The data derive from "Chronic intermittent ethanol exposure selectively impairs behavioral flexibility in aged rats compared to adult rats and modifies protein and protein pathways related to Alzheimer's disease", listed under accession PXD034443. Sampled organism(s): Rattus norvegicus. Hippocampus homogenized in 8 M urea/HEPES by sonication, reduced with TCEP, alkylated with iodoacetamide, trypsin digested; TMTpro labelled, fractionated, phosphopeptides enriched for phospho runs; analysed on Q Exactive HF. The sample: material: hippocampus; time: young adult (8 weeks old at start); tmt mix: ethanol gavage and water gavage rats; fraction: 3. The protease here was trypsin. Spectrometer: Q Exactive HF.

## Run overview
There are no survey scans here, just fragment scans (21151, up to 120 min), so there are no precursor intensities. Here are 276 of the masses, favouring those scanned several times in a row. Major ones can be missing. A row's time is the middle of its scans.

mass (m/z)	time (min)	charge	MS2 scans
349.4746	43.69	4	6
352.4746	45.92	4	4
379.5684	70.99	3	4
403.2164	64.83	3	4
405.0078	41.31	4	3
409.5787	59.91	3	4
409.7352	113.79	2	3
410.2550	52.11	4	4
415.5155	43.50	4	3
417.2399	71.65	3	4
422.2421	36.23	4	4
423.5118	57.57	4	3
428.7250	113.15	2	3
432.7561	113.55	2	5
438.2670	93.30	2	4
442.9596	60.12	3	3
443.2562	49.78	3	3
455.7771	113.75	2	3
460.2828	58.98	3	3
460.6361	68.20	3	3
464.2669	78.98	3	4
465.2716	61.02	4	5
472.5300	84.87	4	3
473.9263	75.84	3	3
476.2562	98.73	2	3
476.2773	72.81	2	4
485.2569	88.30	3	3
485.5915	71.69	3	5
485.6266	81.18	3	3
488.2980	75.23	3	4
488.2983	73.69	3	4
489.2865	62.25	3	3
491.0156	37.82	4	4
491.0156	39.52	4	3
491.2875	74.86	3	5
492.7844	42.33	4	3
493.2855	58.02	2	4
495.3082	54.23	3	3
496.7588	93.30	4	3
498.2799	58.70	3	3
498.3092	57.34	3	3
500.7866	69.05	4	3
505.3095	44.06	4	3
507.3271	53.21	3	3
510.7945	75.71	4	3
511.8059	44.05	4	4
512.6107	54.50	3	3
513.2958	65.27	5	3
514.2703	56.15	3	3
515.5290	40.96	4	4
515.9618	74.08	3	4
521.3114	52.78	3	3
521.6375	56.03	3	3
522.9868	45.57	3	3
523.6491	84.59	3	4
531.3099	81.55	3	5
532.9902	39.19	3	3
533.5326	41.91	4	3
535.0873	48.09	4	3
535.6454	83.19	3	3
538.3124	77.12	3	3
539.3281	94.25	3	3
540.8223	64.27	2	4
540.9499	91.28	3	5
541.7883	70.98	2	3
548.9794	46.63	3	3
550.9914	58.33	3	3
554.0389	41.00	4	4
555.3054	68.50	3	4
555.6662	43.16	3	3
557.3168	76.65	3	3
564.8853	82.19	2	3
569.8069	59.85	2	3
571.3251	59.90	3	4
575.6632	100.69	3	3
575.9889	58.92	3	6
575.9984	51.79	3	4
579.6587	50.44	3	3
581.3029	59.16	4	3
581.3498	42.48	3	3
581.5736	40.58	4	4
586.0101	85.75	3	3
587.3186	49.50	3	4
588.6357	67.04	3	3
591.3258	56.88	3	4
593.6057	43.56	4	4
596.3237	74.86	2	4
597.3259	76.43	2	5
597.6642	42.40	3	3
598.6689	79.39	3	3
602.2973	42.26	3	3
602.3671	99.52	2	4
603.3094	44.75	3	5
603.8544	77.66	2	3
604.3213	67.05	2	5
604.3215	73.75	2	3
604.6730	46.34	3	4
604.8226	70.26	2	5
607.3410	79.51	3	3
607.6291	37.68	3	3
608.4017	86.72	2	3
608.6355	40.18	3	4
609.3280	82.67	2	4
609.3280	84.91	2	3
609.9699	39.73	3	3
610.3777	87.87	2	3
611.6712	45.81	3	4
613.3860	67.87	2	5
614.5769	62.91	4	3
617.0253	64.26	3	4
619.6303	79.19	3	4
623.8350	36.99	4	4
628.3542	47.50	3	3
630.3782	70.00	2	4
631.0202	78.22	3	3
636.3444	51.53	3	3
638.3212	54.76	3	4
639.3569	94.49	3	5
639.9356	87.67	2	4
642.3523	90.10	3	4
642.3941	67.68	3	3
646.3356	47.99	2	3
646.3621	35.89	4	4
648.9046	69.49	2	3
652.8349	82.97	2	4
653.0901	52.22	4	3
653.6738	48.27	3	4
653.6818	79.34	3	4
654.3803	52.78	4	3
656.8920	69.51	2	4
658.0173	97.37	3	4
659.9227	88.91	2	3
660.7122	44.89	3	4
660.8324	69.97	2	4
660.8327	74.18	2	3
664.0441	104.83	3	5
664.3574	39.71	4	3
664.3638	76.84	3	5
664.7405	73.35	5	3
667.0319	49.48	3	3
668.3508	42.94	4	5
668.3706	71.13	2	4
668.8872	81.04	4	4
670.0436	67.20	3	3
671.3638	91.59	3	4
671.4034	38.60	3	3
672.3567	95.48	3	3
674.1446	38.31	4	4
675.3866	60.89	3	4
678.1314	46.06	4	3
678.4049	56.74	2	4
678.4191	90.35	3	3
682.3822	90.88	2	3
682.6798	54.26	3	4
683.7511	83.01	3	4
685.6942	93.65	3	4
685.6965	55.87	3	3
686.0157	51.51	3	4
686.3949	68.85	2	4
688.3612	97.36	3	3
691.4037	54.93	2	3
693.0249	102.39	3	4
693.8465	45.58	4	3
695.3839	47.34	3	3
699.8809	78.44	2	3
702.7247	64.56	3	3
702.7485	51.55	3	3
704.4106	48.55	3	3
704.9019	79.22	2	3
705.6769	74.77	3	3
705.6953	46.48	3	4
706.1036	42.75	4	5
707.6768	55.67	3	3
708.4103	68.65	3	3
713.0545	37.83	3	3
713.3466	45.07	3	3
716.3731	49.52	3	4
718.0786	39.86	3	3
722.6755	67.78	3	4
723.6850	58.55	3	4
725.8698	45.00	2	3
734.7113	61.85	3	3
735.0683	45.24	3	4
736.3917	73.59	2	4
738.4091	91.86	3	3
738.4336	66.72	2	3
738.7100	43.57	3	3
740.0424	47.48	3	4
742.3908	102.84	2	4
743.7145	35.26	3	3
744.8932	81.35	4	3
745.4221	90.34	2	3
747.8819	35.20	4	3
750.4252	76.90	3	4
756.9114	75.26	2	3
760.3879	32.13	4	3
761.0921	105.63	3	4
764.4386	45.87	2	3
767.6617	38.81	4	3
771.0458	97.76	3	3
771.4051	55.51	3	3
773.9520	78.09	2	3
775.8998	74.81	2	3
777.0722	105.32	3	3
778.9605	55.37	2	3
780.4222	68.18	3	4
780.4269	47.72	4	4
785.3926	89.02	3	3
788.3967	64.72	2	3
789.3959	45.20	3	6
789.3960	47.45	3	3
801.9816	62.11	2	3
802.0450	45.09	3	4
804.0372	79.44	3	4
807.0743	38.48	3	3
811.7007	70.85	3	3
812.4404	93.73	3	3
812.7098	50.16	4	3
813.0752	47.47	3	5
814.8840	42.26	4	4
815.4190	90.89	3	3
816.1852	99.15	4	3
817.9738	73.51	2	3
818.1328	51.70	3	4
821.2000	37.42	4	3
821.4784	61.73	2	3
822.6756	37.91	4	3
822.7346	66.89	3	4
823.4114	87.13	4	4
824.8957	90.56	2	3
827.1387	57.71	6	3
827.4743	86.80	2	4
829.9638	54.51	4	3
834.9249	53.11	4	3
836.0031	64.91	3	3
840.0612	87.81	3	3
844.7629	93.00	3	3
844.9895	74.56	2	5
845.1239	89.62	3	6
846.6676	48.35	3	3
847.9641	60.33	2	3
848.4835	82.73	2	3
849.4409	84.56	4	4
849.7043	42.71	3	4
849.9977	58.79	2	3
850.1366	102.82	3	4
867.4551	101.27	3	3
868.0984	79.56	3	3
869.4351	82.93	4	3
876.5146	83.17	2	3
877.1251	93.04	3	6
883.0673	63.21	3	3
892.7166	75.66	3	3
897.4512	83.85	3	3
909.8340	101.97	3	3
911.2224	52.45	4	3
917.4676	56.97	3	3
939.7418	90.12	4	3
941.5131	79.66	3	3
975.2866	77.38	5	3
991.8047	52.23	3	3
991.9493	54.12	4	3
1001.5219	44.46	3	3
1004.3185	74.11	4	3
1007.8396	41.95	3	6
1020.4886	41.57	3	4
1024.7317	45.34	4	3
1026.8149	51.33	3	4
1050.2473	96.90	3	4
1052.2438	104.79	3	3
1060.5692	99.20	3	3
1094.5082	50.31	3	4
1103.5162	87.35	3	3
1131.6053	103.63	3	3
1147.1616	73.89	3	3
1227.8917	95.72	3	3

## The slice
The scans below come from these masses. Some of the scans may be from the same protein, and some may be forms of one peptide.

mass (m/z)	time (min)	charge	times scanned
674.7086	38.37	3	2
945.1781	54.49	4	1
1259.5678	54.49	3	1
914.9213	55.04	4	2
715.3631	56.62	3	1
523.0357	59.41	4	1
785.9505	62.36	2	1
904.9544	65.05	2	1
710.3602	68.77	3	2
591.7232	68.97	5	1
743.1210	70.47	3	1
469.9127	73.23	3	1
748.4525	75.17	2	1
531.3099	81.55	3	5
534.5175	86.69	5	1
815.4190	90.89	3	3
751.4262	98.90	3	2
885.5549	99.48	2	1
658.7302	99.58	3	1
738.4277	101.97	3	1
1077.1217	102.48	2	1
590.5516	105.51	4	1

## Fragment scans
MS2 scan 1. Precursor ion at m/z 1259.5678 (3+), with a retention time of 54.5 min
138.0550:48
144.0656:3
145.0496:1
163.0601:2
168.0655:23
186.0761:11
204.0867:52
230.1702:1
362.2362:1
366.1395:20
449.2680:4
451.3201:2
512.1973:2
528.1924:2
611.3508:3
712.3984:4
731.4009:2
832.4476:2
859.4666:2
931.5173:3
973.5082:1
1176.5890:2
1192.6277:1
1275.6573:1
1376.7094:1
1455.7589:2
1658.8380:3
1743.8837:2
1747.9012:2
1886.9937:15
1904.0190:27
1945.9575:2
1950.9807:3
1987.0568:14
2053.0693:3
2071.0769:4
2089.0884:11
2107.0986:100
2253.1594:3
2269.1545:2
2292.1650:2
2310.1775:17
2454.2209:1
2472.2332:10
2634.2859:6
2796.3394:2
Top hit: [+304.2071]-GSPGQTVNFTC[+57.0215]K[+304.2071] plus an N-glycan near 1873 Da; its composition is open
Probability: 90%
Identified fragments: Y1 = 2107.0986, HexNAc = 204.0867, HexNAc fragment = 138.0550, Y0 = 1904.0190, HexNAc-2H2O = 168.0655, HexHexNAc = 366.1395, Y2 = 2310.1775, HexNAc-H2O = 186.0761, Y3 = 2472.2332, Y4 = 2634.2859, b2 = 449.2680, y3 = 712.3984, b7 = 931.5173, HexNAc fragment = 144.0656, y2 = 611.3508, b5 = 731.4009, y4 = 859.4666, y1 = 451.3201, Hex2HexNAc = 528.1924, b6 = 832.4476, Y5 = 2796.3394, y10 = 1455.7589, y5 = 973.5082, b9 = 1192.6277, b10-H2O = 1275.6573, b1 = 362.2362

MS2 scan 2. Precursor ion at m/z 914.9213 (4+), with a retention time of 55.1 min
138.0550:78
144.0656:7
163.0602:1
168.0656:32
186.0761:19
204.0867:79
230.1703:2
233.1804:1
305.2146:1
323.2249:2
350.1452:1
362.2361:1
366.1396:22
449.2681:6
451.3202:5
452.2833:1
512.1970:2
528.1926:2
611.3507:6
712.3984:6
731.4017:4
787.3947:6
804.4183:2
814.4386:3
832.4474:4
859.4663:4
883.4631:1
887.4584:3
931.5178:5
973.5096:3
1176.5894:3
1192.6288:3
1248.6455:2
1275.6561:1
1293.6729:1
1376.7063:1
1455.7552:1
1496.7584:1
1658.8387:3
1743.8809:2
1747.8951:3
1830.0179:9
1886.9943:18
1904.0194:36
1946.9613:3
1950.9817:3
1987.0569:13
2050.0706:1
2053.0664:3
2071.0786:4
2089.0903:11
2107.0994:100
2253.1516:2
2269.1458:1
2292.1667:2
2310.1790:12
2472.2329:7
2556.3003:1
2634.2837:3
Top hit: [+304.2071]-GSPGQTVNFTC[+57.0215]K[+304.2071] plus an N-glycan near 1753 Da; its composition is open
Probability: 90%
Identified fragments: Y1 = 2107.0994, HexNAc = 204.0867, HexNAc fragment = 138.0550, Y0 = 1904.0194, HexNAc-2H2O = 168.0656, HexHexNAc = 366.1396, HexNAc-H2O = 186.0761, Y2 = 2310.1790, HexNAc fragment = 144.0656, Y3 = 2472.2329, y3 = 712.3984, y2 = 611.3507, b2 = 449.2681, y1 = 451.3202, b7 = 931.5178, b5 = 731.4017, y4 = 859.4663, b6 = 832.4474, b9 = 1192.6288, Y4 = 2634.2837, y5 = 973.5096, b6-H2O = 814.4386, Hex2HexNAc = 528.1926, Y1+Fuc = 2253.1516, HexHexNAcFuc = 512.1970, b10-H2O = 1275.6561, b1 = 362.2361, intact tag = 305.2146, b10 = 1293.6729, y10 = 1455.7552

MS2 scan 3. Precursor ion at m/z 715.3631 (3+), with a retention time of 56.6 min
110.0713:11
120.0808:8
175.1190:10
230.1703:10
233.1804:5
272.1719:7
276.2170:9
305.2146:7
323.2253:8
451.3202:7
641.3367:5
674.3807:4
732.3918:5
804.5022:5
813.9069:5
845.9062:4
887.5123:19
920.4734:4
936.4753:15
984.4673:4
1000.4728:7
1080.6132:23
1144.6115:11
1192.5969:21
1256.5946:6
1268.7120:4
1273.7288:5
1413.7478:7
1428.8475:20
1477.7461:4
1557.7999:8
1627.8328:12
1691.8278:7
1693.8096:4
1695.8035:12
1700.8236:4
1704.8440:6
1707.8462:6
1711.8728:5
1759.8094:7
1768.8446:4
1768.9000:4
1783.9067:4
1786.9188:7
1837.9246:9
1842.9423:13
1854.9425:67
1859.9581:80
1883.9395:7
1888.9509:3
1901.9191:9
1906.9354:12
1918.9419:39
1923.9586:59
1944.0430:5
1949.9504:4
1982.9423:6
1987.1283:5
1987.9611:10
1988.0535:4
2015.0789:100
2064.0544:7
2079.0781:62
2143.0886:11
Top hit: [+304.2071]-M[+15.9949]AGSAFDFENM[+15.9949]K[+304.2071]R
Probability: 90%
Identified fragments: y6-CH4SO = 1080.6132, b7-CH4SO = 936.4753, y6 = 1144.6115, y1 = 175.1190, y11-CH4SO = 1557.7999, Imm-F = 120.0808, b7 = 1000.4728, y9-CH4SO = 1413.7478, intact tag = 305.2146, y4-CH4SO = 804.5022, y9 = 1477.7461, b5-CH4SO = 674.3807

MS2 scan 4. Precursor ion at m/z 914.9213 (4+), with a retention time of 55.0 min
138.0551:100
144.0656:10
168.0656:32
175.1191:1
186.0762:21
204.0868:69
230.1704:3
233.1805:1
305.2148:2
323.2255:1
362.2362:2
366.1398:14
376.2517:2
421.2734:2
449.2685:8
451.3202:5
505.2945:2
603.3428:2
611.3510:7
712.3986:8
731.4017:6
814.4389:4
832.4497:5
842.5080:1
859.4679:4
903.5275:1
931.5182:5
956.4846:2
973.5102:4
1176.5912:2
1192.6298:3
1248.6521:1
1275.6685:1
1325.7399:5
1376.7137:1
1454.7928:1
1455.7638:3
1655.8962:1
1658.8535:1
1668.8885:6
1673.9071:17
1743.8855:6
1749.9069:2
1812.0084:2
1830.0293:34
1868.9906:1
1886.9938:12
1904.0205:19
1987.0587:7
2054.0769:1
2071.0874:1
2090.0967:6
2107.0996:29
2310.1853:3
Top hit: [+304.2071]-GSPGQTVNFTC[+57.0215]K[+304.2071], glycosylated (about 1753 Da of glycan, composition uncertain)
Probability: 90%
Identified fragments: HexNAc fragment = 138.0551, HexNAc = 204.0868, HexNAc-2H2O = 168.0656, Y1 = 2107.0996, HexNAc-H2O = 186.0762, Y0 = 1904.0205, HexHexNAc = 366.1398, HexNAc fragment = 144.0656, y3 = 712.3986, b2 = 449.2685, y2 = 611.3510, b5 = 731.4017, y1 = 451.3202, b6 = 832.4497, b7 = 931.5182, y5 = 973.5102, y4 = 859.4679, b6-H2O = 814.4389, Y2 = 2310.1853, b9 = 1192.6298, y10 = 1455.7638, b4 = 603.3428, intact tag = 305.2148, b1 = 362.2362, y5-NH3 = 956.4846, a2 = 421.2734, a7 = 903.5275, b10-H2O = 1275.6685

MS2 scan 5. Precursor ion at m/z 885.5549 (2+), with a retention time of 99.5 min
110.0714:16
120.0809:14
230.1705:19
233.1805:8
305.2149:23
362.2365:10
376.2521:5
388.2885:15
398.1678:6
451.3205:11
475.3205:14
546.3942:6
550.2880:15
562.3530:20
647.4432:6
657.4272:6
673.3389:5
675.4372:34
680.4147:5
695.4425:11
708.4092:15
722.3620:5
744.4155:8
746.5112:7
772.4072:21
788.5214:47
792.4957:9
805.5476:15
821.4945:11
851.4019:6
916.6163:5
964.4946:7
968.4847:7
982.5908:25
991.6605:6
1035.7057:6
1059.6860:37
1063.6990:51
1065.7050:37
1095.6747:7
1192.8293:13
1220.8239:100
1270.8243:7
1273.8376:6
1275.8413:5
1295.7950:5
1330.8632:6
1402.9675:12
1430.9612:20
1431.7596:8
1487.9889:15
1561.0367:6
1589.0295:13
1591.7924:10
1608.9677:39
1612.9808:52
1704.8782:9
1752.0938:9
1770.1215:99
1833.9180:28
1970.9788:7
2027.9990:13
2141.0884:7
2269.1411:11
Top hit: [+304.2071]-GLSLLK[+304.2071]PLGTY
Probability: 99%
Identified fragments: b6 = 1220.8239, b5 = 788.5214, b4 = 675.4372, y6 = 982.5908, intact tag = 305.2149, b3 = 562.3530, b8 = 1430.9612, y5 = 550.2880, b9 = 1487.9889, b2 = 475.3205, b10 = 1589.0295, a6 = 1192.8293, a8 = 1402.9675, b1 = 362.2365, internal SLLK[+304.2071] = 746.5112, y7 = 1095.6747, a4 = 647.4432, a10 = 1561.0367, b4-H2O = 657.4272, y9 = 1295.7950

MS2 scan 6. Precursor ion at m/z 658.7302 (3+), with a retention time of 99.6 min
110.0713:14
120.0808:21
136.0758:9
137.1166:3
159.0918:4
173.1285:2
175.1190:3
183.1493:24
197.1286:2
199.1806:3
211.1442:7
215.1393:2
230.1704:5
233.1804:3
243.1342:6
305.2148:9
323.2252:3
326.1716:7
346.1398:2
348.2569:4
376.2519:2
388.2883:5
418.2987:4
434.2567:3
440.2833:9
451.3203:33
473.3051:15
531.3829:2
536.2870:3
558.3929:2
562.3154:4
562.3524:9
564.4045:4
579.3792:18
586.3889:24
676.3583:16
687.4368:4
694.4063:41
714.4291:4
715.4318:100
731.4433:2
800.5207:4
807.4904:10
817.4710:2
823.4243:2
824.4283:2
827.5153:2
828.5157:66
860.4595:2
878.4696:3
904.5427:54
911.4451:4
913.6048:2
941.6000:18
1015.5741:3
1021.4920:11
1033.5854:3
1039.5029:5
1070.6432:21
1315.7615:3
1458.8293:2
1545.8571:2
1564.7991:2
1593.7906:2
Top hit: [+304.2071]-PALELLEPIDQK[+304.2071]
Probability: 99%
Identified fragments: b4 = 715.4318, b5 = 828.5157, y5 = 904.5427, y3 = 694.4063, y1 = 451.3203, internal PI-CO = 183.1493, b3 = 586.3889, b7 = 1070.6432, y2 = 579.3792, b6 = 941.6000, b2 = 473.3051, y4 = 807.4904, intact tag = 305.2148, y2-NH3 = 562.3524, internal PI = 211.1442, internal PID = 326.1716, internal LE = 243.1342, a5 = 800.5207, a4 = 687.4368, y6 = 1033.5854, y6-H2O = 1015.5741, a3 = 558.3929, internal LE-CO = 215.1393, a6 = 913.6048

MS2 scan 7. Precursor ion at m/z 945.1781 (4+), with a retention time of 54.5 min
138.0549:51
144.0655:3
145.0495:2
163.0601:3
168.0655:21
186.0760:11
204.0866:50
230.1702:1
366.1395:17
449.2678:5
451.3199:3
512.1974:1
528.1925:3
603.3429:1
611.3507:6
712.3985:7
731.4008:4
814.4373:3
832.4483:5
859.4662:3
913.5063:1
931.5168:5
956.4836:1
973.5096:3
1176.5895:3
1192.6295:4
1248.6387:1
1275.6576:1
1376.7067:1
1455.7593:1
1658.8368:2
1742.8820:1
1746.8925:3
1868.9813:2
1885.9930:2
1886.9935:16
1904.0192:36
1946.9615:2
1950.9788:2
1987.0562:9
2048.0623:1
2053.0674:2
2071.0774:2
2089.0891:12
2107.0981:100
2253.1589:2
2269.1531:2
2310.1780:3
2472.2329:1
Top hit: [+304.2071]-GSPGQTVNFTC[+57.0215]K[+304.2071] carrying about 1874 Da of N-glycan of unsettled composition
Probability: 90%
Identified fragments: Y1 = 2107.0981, HexNAc fragment = 138.0549, HexNAc = 204.0866, Y0 = 1904.0192, HexNAc-2H2O = 168.0655, HexHexNAc = 366.1395, HexNAc-H2O = 186.0760, y3 = 712.3985, y2 = 611.3507, b6 = 832.4483, b2 = 449.2678, b7 = 931.5168, b5 = 731.4008, b9 = 1192.6295, b6-H2O = 814.4373, y1 = 451.3199, HexNAc fragment = 144.0655, y4 = 859.4662, Y2 = 2310.1780, y5 = 973.5096, Hex2HexNAc = 528.1925, Y1+Fuc = 2253.1589, b7-H2O = 913.5063, HexHexNAcFuc = 512.1974, Y3 = 2472.2329, b10-H2O = 1275.6576, y10 = 1455.7593, y5-NH3 = 956.4836, b4 = 603.3429

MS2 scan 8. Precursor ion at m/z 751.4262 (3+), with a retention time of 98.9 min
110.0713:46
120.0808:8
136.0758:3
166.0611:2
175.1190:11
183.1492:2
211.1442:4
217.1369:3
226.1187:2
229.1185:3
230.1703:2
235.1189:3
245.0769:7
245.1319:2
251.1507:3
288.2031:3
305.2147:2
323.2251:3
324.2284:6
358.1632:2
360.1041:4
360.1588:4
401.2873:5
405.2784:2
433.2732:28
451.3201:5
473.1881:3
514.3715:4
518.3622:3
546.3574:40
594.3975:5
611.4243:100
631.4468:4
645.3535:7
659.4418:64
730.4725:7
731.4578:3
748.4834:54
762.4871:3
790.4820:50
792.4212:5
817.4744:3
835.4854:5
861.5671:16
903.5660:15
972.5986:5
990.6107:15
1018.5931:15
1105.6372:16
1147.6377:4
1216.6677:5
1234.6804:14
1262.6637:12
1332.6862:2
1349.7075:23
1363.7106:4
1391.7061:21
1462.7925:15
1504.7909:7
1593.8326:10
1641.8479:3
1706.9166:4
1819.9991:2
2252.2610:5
Top hit: [+304.2071]-QLLMLDEDEIHPLLIR
Probability: 99%
Identified fragments: y5 = 611.4243, b3 = 659.4418, y6 = 748.4834, b4 = 790.4820, Imm-H = 110.0713, b2 = 546.3574, b1 = 433.2732, y11 = 1349.7075, b9 = 1391.7061, y7 = 861.5671, y9 = 1105.6372, b5 = 903.5660, b6 = 1018.5931, y8 = 990.6107, y12 = 1462.7925, y10 = 1234.6804, b8 = 1262.6637, y1 = 175.1190, y13 = 1593.8326, b10 = 1504.7909, internal DE = 245.0769, internal PLL = 324.2284, y8-H2O = 972.5986, y10-H2O = 1216.6677, y5-NH3 = 594.3975, precursor = 2252.2610, y3 = 401.2873, y4 = 514.3715, y14 = 1706.9166, b7 = 1147.6377, internal PL = 211.1442, internal MLD = 360.1588, a3 = 631.4468, internal DED = 360.1041, a9 = 1363.7106, internal LDED = 473.1881, internal IH = 251.1507, a4 = 762.4871, b11 = 1641.8479, a2 = 518.3622, y2 = 288.2031, y6-NH3 = 731.4578, internal LM-CO = 217.1369, internal LD = 229.1185, internal HP = 235.1189, a1 = 405.2784, internal PL-CO = 183.1492, y15 = 1819.9991, intact tag = 305.2147, y11-NH3 = 1332.6862, internal LDE = 358.1632, internal LM = 245.1319

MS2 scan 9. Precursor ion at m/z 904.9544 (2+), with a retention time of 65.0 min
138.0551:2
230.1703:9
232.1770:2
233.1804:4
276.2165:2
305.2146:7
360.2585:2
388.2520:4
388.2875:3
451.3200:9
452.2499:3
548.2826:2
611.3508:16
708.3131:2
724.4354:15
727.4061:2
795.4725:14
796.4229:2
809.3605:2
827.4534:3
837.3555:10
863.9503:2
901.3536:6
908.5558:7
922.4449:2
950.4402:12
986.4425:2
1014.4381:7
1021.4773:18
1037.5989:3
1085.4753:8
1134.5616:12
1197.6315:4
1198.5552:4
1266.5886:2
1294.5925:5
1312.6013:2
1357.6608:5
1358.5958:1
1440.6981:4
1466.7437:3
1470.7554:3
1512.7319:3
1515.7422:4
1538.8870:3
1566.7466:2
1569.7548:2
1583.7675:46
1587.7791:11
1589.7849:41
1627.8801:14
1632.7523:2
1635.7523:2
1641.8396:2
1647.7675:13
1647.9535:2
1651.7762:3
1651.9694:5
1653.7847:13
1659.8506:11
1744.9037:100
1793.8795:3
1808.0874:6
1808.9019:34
Top hit: [+304.2071]-M[+15.9949]C[+57.0215]C[+57.0215]ELALC[+57.0215]K[+304.2071]
Probability: 99%
Identified fragments: precursor = 1808.9019, b6-CH4SO = 1021.4773, y2 = 611.3508, y3 = 724.4354, y4 = 795.4725, b7-CH4SO = 1134.5616, b5-CH4SO = 950.4402, b4-CH4SO = 837.3555, y1 = 451.3200, b6 = 1085.4753, intact tag = 305.2146, b5 = 1014.4381, y5 = 908.5558, b4 = 901.3536, y8 = 1357.6608, b8-CH4SO = 1294.5925, b7 = 1198.5552, y7 = 1197.6315, b1 = 452.2499, y6 = 1037.5989, b3-CH4SO = 708.3131, a5 = 986.4425, b2-CH4SO = 548.2826, b8 = 1358.5958

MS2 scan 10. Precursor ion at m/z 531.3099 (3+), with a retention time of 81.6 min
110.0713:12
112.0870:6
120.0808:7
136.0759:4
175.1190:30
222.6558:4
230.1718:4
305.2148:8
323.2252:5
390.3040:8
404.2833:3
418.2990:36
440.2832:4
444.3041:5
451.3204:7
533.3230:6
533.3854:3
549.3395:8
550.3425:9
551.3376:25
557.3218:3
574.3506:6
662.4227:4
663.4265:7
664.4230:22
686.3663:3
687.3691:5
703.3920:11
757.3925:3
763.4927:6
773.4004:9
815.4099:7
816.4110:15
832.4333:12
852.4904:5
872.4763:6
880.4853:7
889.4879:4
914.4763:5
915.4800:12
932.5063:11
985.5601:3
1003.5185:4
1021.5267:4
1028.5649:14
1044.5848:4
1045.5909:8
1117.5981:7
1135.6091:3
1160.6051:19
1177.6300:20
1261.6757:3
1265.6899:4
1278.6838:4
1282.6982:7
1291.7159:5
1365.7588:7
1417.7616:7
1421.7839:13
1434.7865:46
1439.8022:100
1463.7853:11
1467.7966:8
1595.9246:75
Top hit: [+304.2071]-LMLVEEELRR
Probability: 90%
Identified fragments: b1 = 418.2990, y1 = 175.1190, b2 = 549.3395, a1 = 390.3040, intact tag = 305.2148, Imm-R-NH3 = 112.0870, y3 = 444.3041, b3 = 662.4227, y3 2+ = 222.6558

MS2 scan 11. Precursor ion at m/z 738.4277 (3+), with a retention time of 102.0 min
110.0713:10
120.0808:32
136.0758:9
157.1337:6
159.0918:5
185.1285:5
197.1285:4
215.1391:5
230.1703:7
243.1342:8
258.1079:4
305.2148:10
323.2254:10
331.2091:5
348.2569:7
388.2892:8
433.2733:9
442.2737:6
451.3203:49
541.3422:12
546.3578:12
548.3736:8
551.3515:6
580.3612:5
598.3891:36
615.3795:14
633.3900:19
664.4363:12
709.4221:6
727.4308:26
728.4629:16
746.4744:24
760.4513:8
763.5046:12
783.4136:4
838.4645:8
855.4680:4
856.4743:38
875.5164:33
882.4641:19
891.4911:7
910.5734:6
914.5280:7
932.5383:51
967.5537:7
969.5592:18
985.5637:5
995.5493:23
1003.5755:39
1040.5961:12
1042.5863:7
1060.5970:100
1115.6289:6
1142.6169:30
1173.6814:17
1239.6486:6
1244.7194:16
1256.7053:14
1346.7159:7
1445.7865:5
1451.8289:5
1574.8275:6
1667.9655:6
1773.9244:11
Top hit: [+304.2071]-QLSLEGAGLAIEEFK[+304.2071]
Probability: 99%
Identified fragments: b8 = 1060.5970, b6 = 932.5383, y1 = 451.3203, b7 = 1003.5755, y4 = 856.4743, y2 = 598.3891, b5 = 875.5164, Imm-F = 120.0808, y3 = 727.4308, b4 = 746.4744, b3 = 633.3900, y5 = 969.5592, b9 = 1173.6814, b4-H2O = 728.4629, b10 = 1244.7194, b3-H2O = 615.3795, b2 = 546.3578, y6 = 1040.5961, intact tag = 305.2148, b1 = 433.2733, internal LE = 243.1342, y4-H2O = 838.4645, b8-H2O = 1042.5863, b6-H2O = 914.5280, internal LA-CO = 157.1337, y3-H2O = 709.4221, internal LE-CO = 215.1391, b7-H2O = 985.5637, internal LA = 185.1285, internal EGA = 258.1079

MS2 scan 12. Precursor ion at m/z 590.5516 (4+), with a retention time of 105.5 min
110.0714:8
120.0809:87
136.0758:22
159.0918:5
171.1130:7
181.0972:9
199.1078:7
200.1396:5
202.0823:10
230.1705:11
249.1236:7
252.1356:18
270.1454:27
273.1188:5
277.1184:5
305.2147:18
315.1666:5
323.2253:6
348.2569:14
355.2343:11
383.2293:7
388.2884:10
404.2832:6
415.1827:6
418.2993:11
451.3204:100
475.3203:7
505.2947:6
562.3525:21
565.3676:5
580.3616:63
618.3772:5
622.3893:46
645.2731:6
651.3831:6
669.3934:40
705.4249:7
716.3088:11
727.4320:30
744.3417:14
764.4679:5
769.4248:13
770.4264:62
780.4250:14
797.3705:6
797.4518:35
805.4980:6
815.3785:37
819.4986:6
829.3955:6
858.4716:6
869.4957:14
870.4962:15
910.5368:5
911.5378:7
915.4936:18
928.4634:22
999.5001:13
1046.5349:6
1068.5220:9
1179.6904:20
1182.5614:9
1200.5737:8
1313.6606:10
Top hit: VPSTETEALASNLMGMFEK[+304.2071]
Probability: 99%
Identified fragments: y1 = 451.3204, Imm-F = 120.0809, y2 = 580.3616, b8 = 815.3785, y3 = 727.4320, b9 = 928.4634, y2-H2O = 562.3525, y5 = 915.4936, intact tag = 305.2147, b7 = 744.3417, b10 = 999.5001, internal SN = 202.0823, b13 = 1313.6606, b12-H2O = 1182.5614, b11-H2O = 1068.5220, b12 = 1200.5737, internal FE-CO = 249.1236, y6 = 1046.5349, internal PSTE = 415.1827, y4 = 858.4716, internal PSTETE = 645.2731, b8-H2O = 797.3705, internal ASN = 273.1188, internal FE = 277.1184, internal SNL = 315.1666

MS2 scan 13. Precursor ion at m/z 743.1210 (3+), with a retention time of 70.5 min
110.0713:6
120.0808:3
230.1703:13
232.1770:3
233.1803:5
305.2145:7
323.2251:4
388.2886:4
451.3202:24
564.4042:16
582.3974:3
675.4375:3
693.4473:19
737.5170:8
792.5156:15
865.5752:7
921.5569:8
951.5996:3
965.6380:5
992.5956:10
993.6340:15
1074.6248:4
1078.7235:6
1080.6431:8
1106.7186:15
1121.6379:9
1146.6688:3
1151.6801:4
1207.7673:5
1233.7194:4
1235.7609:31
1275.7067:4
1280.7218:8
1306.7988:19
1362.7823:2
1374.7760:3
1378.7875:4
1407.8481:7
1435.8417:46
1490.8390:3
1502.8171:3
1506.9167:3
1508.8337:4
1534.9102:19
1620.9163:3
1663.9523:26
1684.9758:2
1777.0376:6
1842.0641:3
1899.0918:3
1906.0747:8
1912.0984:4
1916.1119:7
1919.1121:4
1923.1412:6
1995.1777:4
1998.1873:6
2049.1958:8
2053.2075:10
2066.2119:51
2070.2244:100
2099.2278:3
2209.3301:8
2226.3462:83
Top hit: [+304.2071]-K[+304.2071]QQLEAEVELK[+304.2071]
Probability: 99%
Identified fragments: b7 = 1435.8417, b5 = 1235.7609, b9 = 1663.9523, y1 = 451.3202, y3 = 693.4473, b6 = 1306.7988, b8 = 1534.9102, y2 = 564.4042, b3 = 993.6340, y4 = 792.5156, b4 = 1106.7186, y6 = 992.5956, y7 = 1121.6379, y5 = 921.5569, b1 = 737.5170, a7 = 1407.8481, intact tag = 305.2145, b2 = 865.5752, b10 = 1777.0376, a4 = 1078.7235, a3 = 965.6380, a5 = 1207.7673, y3-H2O = 675.4375, y10 = 1490.8390, a8 = 1506.9167, y9 = 1362.7823

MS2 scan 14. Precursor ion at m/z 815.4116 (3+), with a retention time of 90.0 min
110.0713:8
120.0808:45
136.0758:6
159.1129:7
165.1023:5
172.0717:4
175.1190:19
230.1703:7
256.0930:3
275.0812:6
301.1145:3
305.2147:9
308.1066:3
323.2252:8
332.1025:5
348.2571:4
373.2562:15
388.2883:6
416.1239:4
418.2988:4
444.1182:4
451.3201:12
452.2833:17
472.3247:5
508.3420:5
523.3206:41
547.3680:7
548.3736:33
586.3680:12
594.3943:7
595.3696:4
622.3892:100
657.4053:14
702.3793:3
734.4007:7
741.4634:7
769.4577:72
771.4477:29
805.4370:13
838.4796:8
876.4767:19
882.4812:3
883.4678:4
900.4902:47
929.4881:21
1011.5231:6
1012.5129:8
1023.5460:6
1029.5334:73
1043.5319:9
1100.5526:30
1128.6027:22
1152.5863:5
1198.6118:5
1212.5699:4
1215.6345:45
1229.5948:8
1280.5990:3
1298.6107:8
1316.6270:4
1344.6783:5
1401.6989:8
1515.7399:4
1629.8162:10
Top hit: [+304.2071]-FAVFC[+57.0215]NGESVEENANVVVR
Probability: 99%
Identified fragments: b3 = 622.3892, y9 = 1029.5334, b4 = 769.4577, y8 = 900.4902, Imm-F = 120.0808, y11 = 1215.6345, b2 = 523.3206, b7 = 1100.5526, y7 = 771.4477, y10 = 1128.6027, b5 = 929.4881, y1 = 175.1190, b1 = 452.2833, y3 = 373.2562, y6 = 657.4053, y5 = 586.3680, intact tag = 305.2147, b6 = 1043.5319, y9-NH3 = 1012.5129, b9-H2O = 1298.6107, b8 = 1229.5948, y13 = 1401.6989, a4 = 741.4634, a3 = 594.3943, internal C[+57.0215]N = 275.0812, y9-H2O = 1011.5231, y11-NH3 = 1198.6118, internal C[+57.0215]NG = 332.1025, y12 = 1344.6783, y4 = 472.3247, b9 = 1316.6270, internal NG = 172.0717, y8-NH3 = 883.4678, y14 = 1515.7399, b8-NH3 = 1212.5699, internal FC[+57.0215] = 308.1066, internal NGE = 301.1145, y8-H2O = 882.4812

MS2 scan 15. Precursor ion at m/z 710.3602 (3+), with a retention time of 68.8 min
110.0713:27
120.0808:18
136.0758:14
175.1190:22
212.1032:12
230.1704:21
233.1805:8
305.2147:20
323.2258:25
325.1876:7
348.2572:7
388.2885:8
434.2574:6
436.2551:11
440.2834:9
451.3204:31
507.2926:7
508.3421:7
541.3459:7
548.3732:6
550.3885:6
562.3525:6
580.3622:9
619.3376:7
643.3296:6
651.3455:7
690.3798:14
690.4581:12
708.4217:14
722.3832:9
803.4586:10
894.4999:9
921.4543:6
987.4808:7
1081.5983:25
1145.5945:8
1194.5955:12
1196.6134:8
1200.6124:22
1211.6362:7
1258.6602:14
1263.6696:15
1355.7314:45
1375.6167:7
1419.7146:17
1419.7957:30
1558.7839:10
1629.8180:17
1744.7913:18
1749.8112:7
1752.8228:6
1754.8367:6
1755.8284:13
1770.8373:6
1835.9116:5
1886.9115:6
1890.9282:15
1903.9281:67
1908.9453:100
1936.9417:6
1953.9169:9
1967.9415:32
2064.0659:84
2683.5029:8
Top hit: [+304.2071]-MAGSAFDFEN[+0.9840]M[+15.9949]K[+304.2071]R
Probability: 75%
Identified fragments: y6-CH4SO = 1081.5983, y1 = 175.1190, intact tag = 305.2147, Imm-F = 120.0808, y12-CH4SO = 1629.8180, y3-CH4SO = 690.4581, b1 = 436.2551, y11-CH4SO = 1558.7839, b5 = 722.3832, y6 = 1145.5945, b2 = 507.2926, b10 = 1375.6167, b4 = 651.3455, b12-H2O = 1936.9417

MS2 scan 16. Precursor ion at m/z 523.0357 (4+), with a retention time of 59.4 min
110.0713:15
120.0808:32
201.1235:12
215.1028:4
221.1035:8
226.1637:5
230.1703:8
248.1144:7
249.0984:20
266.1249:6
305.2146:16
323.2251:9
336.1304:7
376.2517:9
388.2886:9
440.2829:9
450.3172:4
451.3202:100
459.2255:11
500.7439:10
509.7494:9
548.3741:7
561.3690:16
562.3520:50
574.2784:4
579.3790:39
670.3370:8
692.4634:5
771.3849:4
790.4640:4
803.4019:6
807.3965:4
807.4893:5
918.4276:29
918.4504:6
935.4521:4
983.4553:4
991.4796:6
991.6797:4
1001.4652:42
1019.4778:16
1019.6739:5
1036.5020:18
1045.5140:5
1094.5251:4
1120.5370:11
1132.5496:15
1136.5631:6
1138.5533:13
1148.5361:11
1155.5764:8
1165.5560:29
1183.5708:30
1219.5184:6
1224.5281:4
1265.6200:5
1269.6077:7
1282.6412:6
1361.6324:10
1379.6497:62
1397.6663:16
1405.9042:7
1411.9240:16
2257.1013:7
Top hit: [+304.2071]-QHSYDTFVDLQK[+304.2071]
Probability: 99%
Identified fragments: y1 = 451.3202, b9-H2O = 1379.6497, y2-NH3 = 562.3520, y2 = 579.3790, Imm-F = 120.0808, b7 = 1183.5708, b5-NH3 = 918.4276, b7-H2O = 1165.5560, b6 = 1036.5020, b9 = 1397.6663, b6-NH3 = 1019.4778, intact tag = 305.2146, y2-H2O = 561.3690, Imm-H = 110.0713, b5-H2O 2+ = 459.2255, b6-H2O 2+ = 509.7494, a7 = 1155.5764, b4-NH3 = 803.4019, b8 = 1282.6412, b8-NH3 = 1265.6200, y3 = 692.4634, y1 2+ = 226.1637, y4 = 807.4893, y4-NH3 = 790.4640, b5 = 935.4521, internal VD = 215.1028

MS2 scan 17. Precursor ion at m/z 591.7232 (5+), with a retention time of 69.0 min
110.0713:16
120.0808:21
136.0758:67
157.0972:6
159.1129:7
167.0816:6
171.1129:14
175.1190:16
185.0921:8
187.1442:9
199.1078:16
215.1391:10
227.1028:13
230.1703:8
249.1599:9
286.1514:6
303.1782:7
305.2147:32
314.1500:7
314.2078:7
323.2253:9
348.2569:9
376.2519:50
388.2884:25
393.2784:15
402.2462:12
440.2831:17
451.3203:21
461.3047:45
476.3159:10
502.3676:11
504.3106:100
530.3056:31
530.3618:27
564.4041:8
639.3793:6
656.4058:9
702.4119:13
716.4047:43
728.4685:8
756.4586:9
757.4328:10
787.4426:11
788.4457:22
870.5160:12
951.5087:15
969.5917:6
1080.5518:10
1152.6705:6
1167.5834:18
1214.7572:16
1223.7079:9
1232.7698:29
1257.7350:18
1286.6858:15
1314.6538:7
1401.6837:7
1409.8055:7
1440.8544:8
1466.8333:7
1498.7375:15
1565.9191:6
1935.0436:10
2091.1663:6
Top hit: [+304.2071]-AQPTPK[+304.2071]PEPSFSEYASVQVQR
Probability: 90%
Identified fragments: b2 = 504.3106, Imm-Y = 136.0758, b1 = 376.2519, y6 = 716.4047, intact tag = 305.2147, y4 = 530.3056, internal PK[+304.2071] = 530.3618, Imm-F = 120.0808, y1 = 175.1190, internal PT = 199.1078, internal PT-CO = 171.1129, internal PE = 227.1028, b4 = 702.4119, y3 = 402.2462, y7 = 787.4426, internal PK[+304.2071]-CO = 502.3676, a2 = 476.3159, b7-NH3 2+ = 656.4058, internal PK[+304.2071]PE = 756.4586, a1 = 348.2569, internal PS = 185.0921, internal PTPK[+304.2071] = 728.4685, y2 = 303.1782, y2-NH3 = 286.1514, internal PS-H2O = 167.0816, internal PS-CO = 157.0972

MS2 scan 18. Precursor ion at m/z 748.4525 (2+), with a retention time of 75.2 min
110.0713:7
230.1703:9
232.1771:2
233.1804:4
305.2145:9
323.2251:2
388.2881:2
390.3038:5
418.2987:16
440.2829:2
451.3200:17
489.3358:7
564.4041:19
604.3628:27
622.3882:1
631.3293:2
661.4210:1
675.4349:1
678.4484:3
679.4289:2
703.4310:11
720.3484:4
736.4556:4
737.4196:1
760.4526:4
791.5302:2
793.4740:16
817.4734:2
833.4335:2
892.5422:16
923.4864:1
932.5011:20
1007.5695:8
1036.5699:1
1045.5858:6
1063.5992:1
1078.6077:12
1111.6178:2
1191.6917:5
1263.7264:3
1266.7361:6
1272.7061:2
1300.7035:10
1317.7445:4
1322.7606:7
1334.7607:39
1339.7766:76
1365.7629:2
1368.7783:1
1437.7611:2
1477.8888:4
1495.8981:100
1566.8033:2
Top hit: [+304.2071]-LADVGGDLK[+304.2071]
Probability: 99%
Identified fragments: precursor = 1495.8981, b3 = 604.3628, b7 = 932.5011, y2 = 564.4041, y1 = 451.3200, y6 = 892.5422, b1 = 418.2987, y5 = 793.4740, y8 = 1078.6077, b4 = 703.4310, intact tag = 305.2145, y7 = 1007.5695, b2 = 489.3358, b8 = 1045.5858, a1 = 390.3038, b5 = 760.4526, y4 = 736.4556, y3 = 679.4289, b6 = 817.4734, a4 = 675.4349, y3-H2O = 661.4210

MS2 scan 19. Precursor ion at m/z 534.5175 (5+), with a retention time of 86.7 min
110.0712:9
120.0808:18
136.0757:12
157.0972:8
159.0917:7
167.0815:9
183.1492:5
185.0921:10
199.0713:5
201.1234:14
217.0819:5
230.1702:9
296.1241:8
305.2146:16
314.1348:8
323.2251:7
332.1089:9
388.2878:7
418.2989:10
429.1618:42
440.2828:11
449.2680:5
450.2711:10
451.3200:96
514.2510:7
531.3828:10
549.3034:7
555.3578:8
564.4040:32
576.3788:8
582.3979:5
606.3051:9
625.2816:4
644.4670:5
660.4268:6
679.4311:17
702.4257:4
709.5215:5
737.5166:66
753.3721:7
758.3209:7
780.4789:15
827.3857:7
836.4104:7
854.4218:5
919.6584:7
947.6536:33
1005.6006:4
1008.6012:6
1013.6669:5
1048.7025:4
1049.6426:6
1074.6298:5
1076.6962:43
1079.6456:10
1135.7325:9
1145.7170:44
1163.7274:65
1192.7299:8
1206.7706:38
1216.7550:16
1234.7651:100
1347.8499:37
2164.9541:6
Top hit: [+304.2071]-K[+304.2071]PLESALPSEDLTDLK[+304.2071]
Probability: 99%
Identified fragments: b6 = 1234.7651, y1 = 451.3200, b1 = 737.5166, b5 = 1163.7274, b5-H2O = 1145.7170, b4 = 1076.6962, internal PSED = 429.1618, a6 = 1206.7706, b7 = 1347.8499, b3 = 947.6536, y2 = 564.4040, y3 = 679.4311, intact tag = 305.2146, b6-H2O = 1216.7550, y4 = 780.4789, internal PS = 185.0921, a5 = 1135.7325, internal SED = 332.1089, internal PS-H2O = 167.0815, internal PSE-H2O = 296.1241, internal PS-CO = 157.0972, internal PSE = 314.1348, a3 = 919.6584, internal ES = 217.0819, a1 = 709.5215, internal ES-H2O = 199.0713, a4 = 1048.7025

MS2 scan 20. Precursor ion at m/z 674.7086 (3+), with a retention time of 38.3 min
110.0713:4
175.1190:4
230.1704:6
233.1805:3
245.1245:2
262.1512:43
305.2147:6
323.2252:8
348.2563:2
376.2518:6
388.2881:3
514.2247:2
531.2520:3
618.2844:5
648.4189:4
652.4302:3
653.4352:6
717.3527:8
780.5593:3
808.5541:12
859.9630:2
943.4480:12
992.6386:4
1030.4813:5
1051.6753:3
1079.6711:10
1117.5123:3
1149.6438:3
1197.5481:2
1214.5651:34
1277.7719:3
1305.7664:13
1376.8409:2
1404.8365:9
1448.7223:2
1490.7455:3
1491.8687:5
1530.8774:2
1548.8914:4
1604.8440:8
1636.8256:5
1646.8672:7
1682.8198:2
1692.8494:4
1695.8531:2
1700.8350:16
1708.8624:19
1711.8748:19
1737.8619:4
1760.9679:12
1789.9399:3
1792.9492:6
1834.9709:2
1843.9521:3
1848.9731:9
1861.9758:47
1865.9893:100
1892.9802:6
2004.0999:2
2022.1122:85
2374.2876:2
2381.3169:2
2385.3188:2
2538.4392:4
Top hit: [+304.2071]-AK[+304.2071]PSSPEVSGPDSR
Probability: 99%
Identified fragments: precursor = 2022.1122, y2 = 262.1512, y12 = 1214.5651, b7 = 1305.7664, y9 = 943.4480, b12 = 1760.9679, b2 = 808.5541, b5 = 1079.6711, b8 = 1404.8365, y7 = 717.3527, y13 = 1646.8672, b1 = 376.2518, intact tag = 305.2147, b9 = 1491.8687, y6 = 618.2844, y10 = 1030.4813, y1 = 175.1190, b4 = 992.6386, b10 = 1548.8914, a2 = 780.5593, y5 = 531.2520, y11 = 1117.5123, a7 = 1277.7719, a5 = 1051.6753, y12-NH3 = 1197.5481, a8 = 1376.8409, b10-H2O = 1530.8774, y2-NH3 = 245.1245, y5-NH3 = 514.2247, a1 = 348.2563

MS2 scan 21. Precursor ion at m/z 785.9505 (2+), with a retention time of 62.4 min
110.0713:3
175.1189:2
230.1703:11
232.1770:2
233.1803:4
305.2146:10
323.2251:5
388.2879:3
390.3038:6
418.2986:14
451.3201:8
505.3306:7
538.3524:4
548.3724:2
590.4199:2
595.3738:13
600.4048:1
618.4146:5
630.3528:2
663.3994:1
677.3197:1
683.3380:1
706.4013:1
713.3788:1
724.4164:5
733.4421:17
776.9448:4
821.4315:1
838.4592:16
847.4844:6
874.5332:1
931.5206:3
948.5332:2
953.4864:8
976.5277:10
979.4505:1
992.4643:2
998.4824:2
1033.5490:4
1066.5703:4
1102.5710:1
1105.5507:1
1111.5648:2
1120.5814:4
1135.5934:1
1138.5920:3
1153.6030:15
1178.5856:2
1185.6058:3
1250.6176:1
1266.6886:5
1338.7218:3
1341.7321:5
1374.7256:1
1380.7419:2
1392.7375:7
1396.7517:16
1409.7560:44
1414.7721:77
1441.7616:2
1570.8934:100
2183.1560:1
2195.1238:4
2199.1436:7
Top hit: [+304.2071]-LSLDNEGSK[+304.2071]
Probability: 99%
Identified fragments: precursor = 1570.8934, b4 = 733.4421, y5 = 838.4592, y8 = 1153.6030, b1 = 418.2986, y3 = 595.3738, b6 = 976.5277, intact tag = 305.2146, y6 = 953.4864, y1 = 451.3201, b2 = 505.3306, b5 = 847.4844, a1 = 390.3038, y4 = 724.4164, b3 = 618.4146, b8 = 1120.5814, precursor-H2O 2+ = 776.9448, b7 = 1033.5490, y7 = 1066.5703, y2 = 538.3524, a6 = 948.5332, a3 = 590.4199, y4-H2O = 706.4013, y8-H2O = 1135.5934, y5-NH3 = 821.4315, b3-H2O = 600.4048, b8-H2O = 1102.5710

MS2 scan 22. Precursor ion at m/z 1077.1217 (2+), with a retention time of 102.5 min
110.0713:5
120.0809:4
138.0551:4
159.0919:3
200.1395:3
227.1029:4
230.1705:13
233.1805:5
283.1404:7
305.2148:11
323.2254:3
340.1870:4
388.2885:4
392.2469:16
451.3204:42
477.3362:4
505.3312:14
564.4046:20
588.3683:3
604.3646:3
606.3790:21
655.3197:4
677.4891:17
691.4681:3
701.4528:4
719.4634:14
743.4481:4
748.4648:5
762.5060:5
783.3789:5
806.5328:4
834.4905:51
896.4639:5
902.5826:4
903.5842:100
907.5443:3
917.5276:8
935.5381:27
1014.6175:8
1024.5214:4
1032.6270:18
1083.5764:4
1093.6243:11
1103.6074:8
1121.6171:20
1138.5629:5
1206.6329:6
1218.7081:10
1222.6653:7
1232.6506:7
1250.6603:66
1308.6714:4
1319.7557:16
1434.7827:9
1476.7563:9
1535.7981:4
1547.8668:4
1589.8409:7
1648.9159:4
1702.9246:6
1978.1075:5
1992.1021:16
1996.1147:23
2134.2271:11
Top hit: [+304.2071]-SLTLDTWEPELLK[+304.2071]
Probability: 99%
Identified fragments: y5 = 903.5842, b8 = 1250.6603, b5 = 834.4905, y1 = 451.3204, b6 = 935.5381, b3 = 606.3790, b7 = 1121.6171, y2 = 564.4046, y6 = 1032.6270, y3 = 677.4891, y8 = 1319.7557, b1 = 392.2469, b4 = 719.4634, b2 = 505.3312, a7 = 1093.6243, intact tag = 305.2148, y7 = 1218.7081, b10 = 1476.7563, y9 = 1434.7827, b7-H2O = 1103.6074, y6-H2O = 1014.6175, b6-H2O = 917.5276, b11 = 1589.8409, a8 = 1222.6653, b8-H2O = 1232.6506, b12 = 1702.9246, b4-H2O = 701.4528, internal EP = 227.1029, internal PEL = 340.1870, y11 = 1648.9159, a2 = 477.3362, y10 = 1547.8668, y4 = 806.5328, Imm-W = 159.0919, b3-H2O = 588.3683, a6 = 907.5443, a4 = 691.4681

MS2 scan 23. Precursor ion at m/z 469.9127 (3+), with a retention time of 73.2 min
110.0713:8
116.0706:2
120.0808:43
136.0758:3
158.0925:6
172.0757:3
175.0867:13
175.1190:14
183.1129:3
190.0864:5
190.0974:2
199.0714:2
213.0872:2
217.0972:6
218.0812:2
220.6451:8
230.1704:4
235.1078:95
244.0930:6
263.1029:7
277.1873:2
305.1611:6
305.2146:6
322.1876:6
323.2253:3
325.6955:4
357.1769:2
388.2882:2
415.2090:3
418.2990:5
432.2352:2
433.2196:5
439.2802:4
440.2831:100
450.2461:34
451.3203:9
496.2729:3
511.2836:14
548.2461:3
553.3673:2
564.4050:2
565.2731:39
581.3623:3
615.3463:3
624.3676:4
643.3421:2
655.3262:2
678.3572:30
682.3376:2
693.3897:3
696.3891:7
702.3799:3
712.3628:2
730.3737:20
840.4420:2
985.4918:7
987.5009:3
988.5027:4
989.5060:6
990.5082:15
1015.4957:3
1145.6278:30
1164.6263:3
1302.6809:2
Top hit: [+304.2071]-DFYLDQFR
Probability: 99%
Identified fragments: Imm-F = 120.0808, y4 = 565.2731, y3 = 450.2461, y5 = 678.3572, b3 = 730.3737, y1 = 175.1190, y2-NH3 = 305.1611, y1-NH3 = 158.0925, intact tag = 305.2146, y2 = 322.1876, y3-NH3 = 433.2196, Imm-Y = 136.0758, y4-NH3 = 548.2461, a3 = 702.3799, y3-H2O = 432.2352, internal LDQ = 357.1769, b3-H2O = 712.3628

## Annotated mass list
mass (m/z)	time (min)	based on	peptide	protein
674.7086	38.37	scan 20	[+304.2071]-AK[+304.2071]PSSPEVSGPDSR	Sirpa
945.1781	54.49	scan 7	[+304.2071]-GSPGQTVNFTC[+57.0215]K[+304.2071] with an N-glycan of about 1874 Da, composition not settled	Sirpa
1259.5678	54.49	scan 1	[+304.2071]-GSPGQTVNFTC[+57.0215]K[+304.2071], glycosylated (about 1873 Da of glycan, composition uncertain)	Sirpa
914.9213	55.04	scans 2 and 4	[+304.2071]-GSPGQTVNFTC[+57.0215]K[+304.2071] with an N-glycan of about 1753 Da, composition not settled	Sirpa
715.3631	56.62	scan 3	[+304.2071]-M[+15.9949]AGSAFDFENM[+15.9949]K[+304.2071]R	Gdi1
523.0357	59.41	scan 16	[+304.2071]-QHSYDTFVDLQK[+304.2071]	Grin2b
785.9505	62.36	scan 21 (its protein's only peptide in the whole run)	[+304.2071]-LSLDNEGSK[+304.2071]	Lrrc8b (rests on one peptide)
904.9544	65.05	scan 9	[+304.2071]-M[+15.9949]C[+57.0215]C[+57.0215]ELALC[+57.0215]K[+304.2071]	Syngap1
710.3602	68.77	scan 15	[+304.2071]-MAGSAFDFEN[+0.9840]M[+15.9949]K[+304.2071]R (uncertain)	Gdi1, if the peptide is right
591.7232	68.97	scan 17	[+304.2071]-AQPTPK[+304.2071]PEPSFSEYASVQVQR	Sirpa
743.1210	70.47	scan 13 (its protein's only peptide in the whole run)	[+304.2071]-K[+304.2071]QQLEAEVELK[+304.2071]	Camsap1 (rests on one peptide)
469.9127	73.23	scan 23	[+304.2071]-DFYLDQFR	Grin2b
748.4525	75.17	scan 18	[+304.2071]-LADVGGDLK[+304.2071]	Synrg
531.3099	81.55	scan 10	[+304.2071]-LMLVEEELRR	Syngap1
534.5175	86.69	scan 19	[+304.2071]-K[+304.2071]PLESALPSEDLTDLK[+304.2071]	Ryr2
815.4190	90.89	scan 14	[+304.2071]-FAVFC[+57.0215]NGESVEENANVVVR	Ryr2
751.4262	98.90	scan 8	[+304.2071]-QLLMLDEDEIHPLLIR	Syngap1
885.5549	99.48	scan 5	[+304.2071]-GLSLLK[+304.2071]PLGTY	Vat1l
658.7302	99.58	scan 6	[+304.2071]-PALELLEPIDQK[+304.2071]	Gdi1
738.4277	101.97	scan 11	[+304.2071]-QLSLEGAGLAIEEFK[+304.2071]	Synrg
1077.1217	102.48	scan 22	[+304.2071]-SLTLDTWEPELLK[+304.2071]	Acap2
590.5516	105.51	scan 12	VPSTETEALASNLMGMFEK[+304.2071]	Gdi1

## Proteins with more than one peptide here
- Scans 1, 2, 4, 7, 17 and 20: 3 peptides of Tyrosine-protein phosphatase non-receptor type substrate 1 (Sirpa, P97710). These scans cover residues 148-173 and 488-508 of its 509 residues.
- Scans 3, 6 and 12: 3 peptides of Rab GDP dissociation inhibitor alpha (Gdi1, P50398). These scans cover residues 119-137, 368-379 and 424-436 of its 447 residues. Scan 15 may belong here too.
- Scans 8, 9 and 10: 3 peptides of Ras/Rap GTPase-activating protein SynGAP (Syngap1, Q9QUH6). These scans cover residues 55-70, 545-553 and 1266-1275 of its 1308 residues.
- Scans 11 and 18: 2 peptides of Synergin gamma (Synrg, Q9JKC9). These scans cover residues 842-856 and 932-940 of its 1329 residues.
- Scans 14 and 19: 2 peptides of Ryanodine receptor 2 (Ryr2, B0LPN4). These scans cover residues 2296-2314 and 4340-4355 of its 4955 residues.
- Scans 16 and 23: 2 peptides of Glutamate receptor ionotropic, NMDA 2B (Grin2b, Q00960). These scans cover residues 1131-1138 and 1301-1312 of its 1482 residues.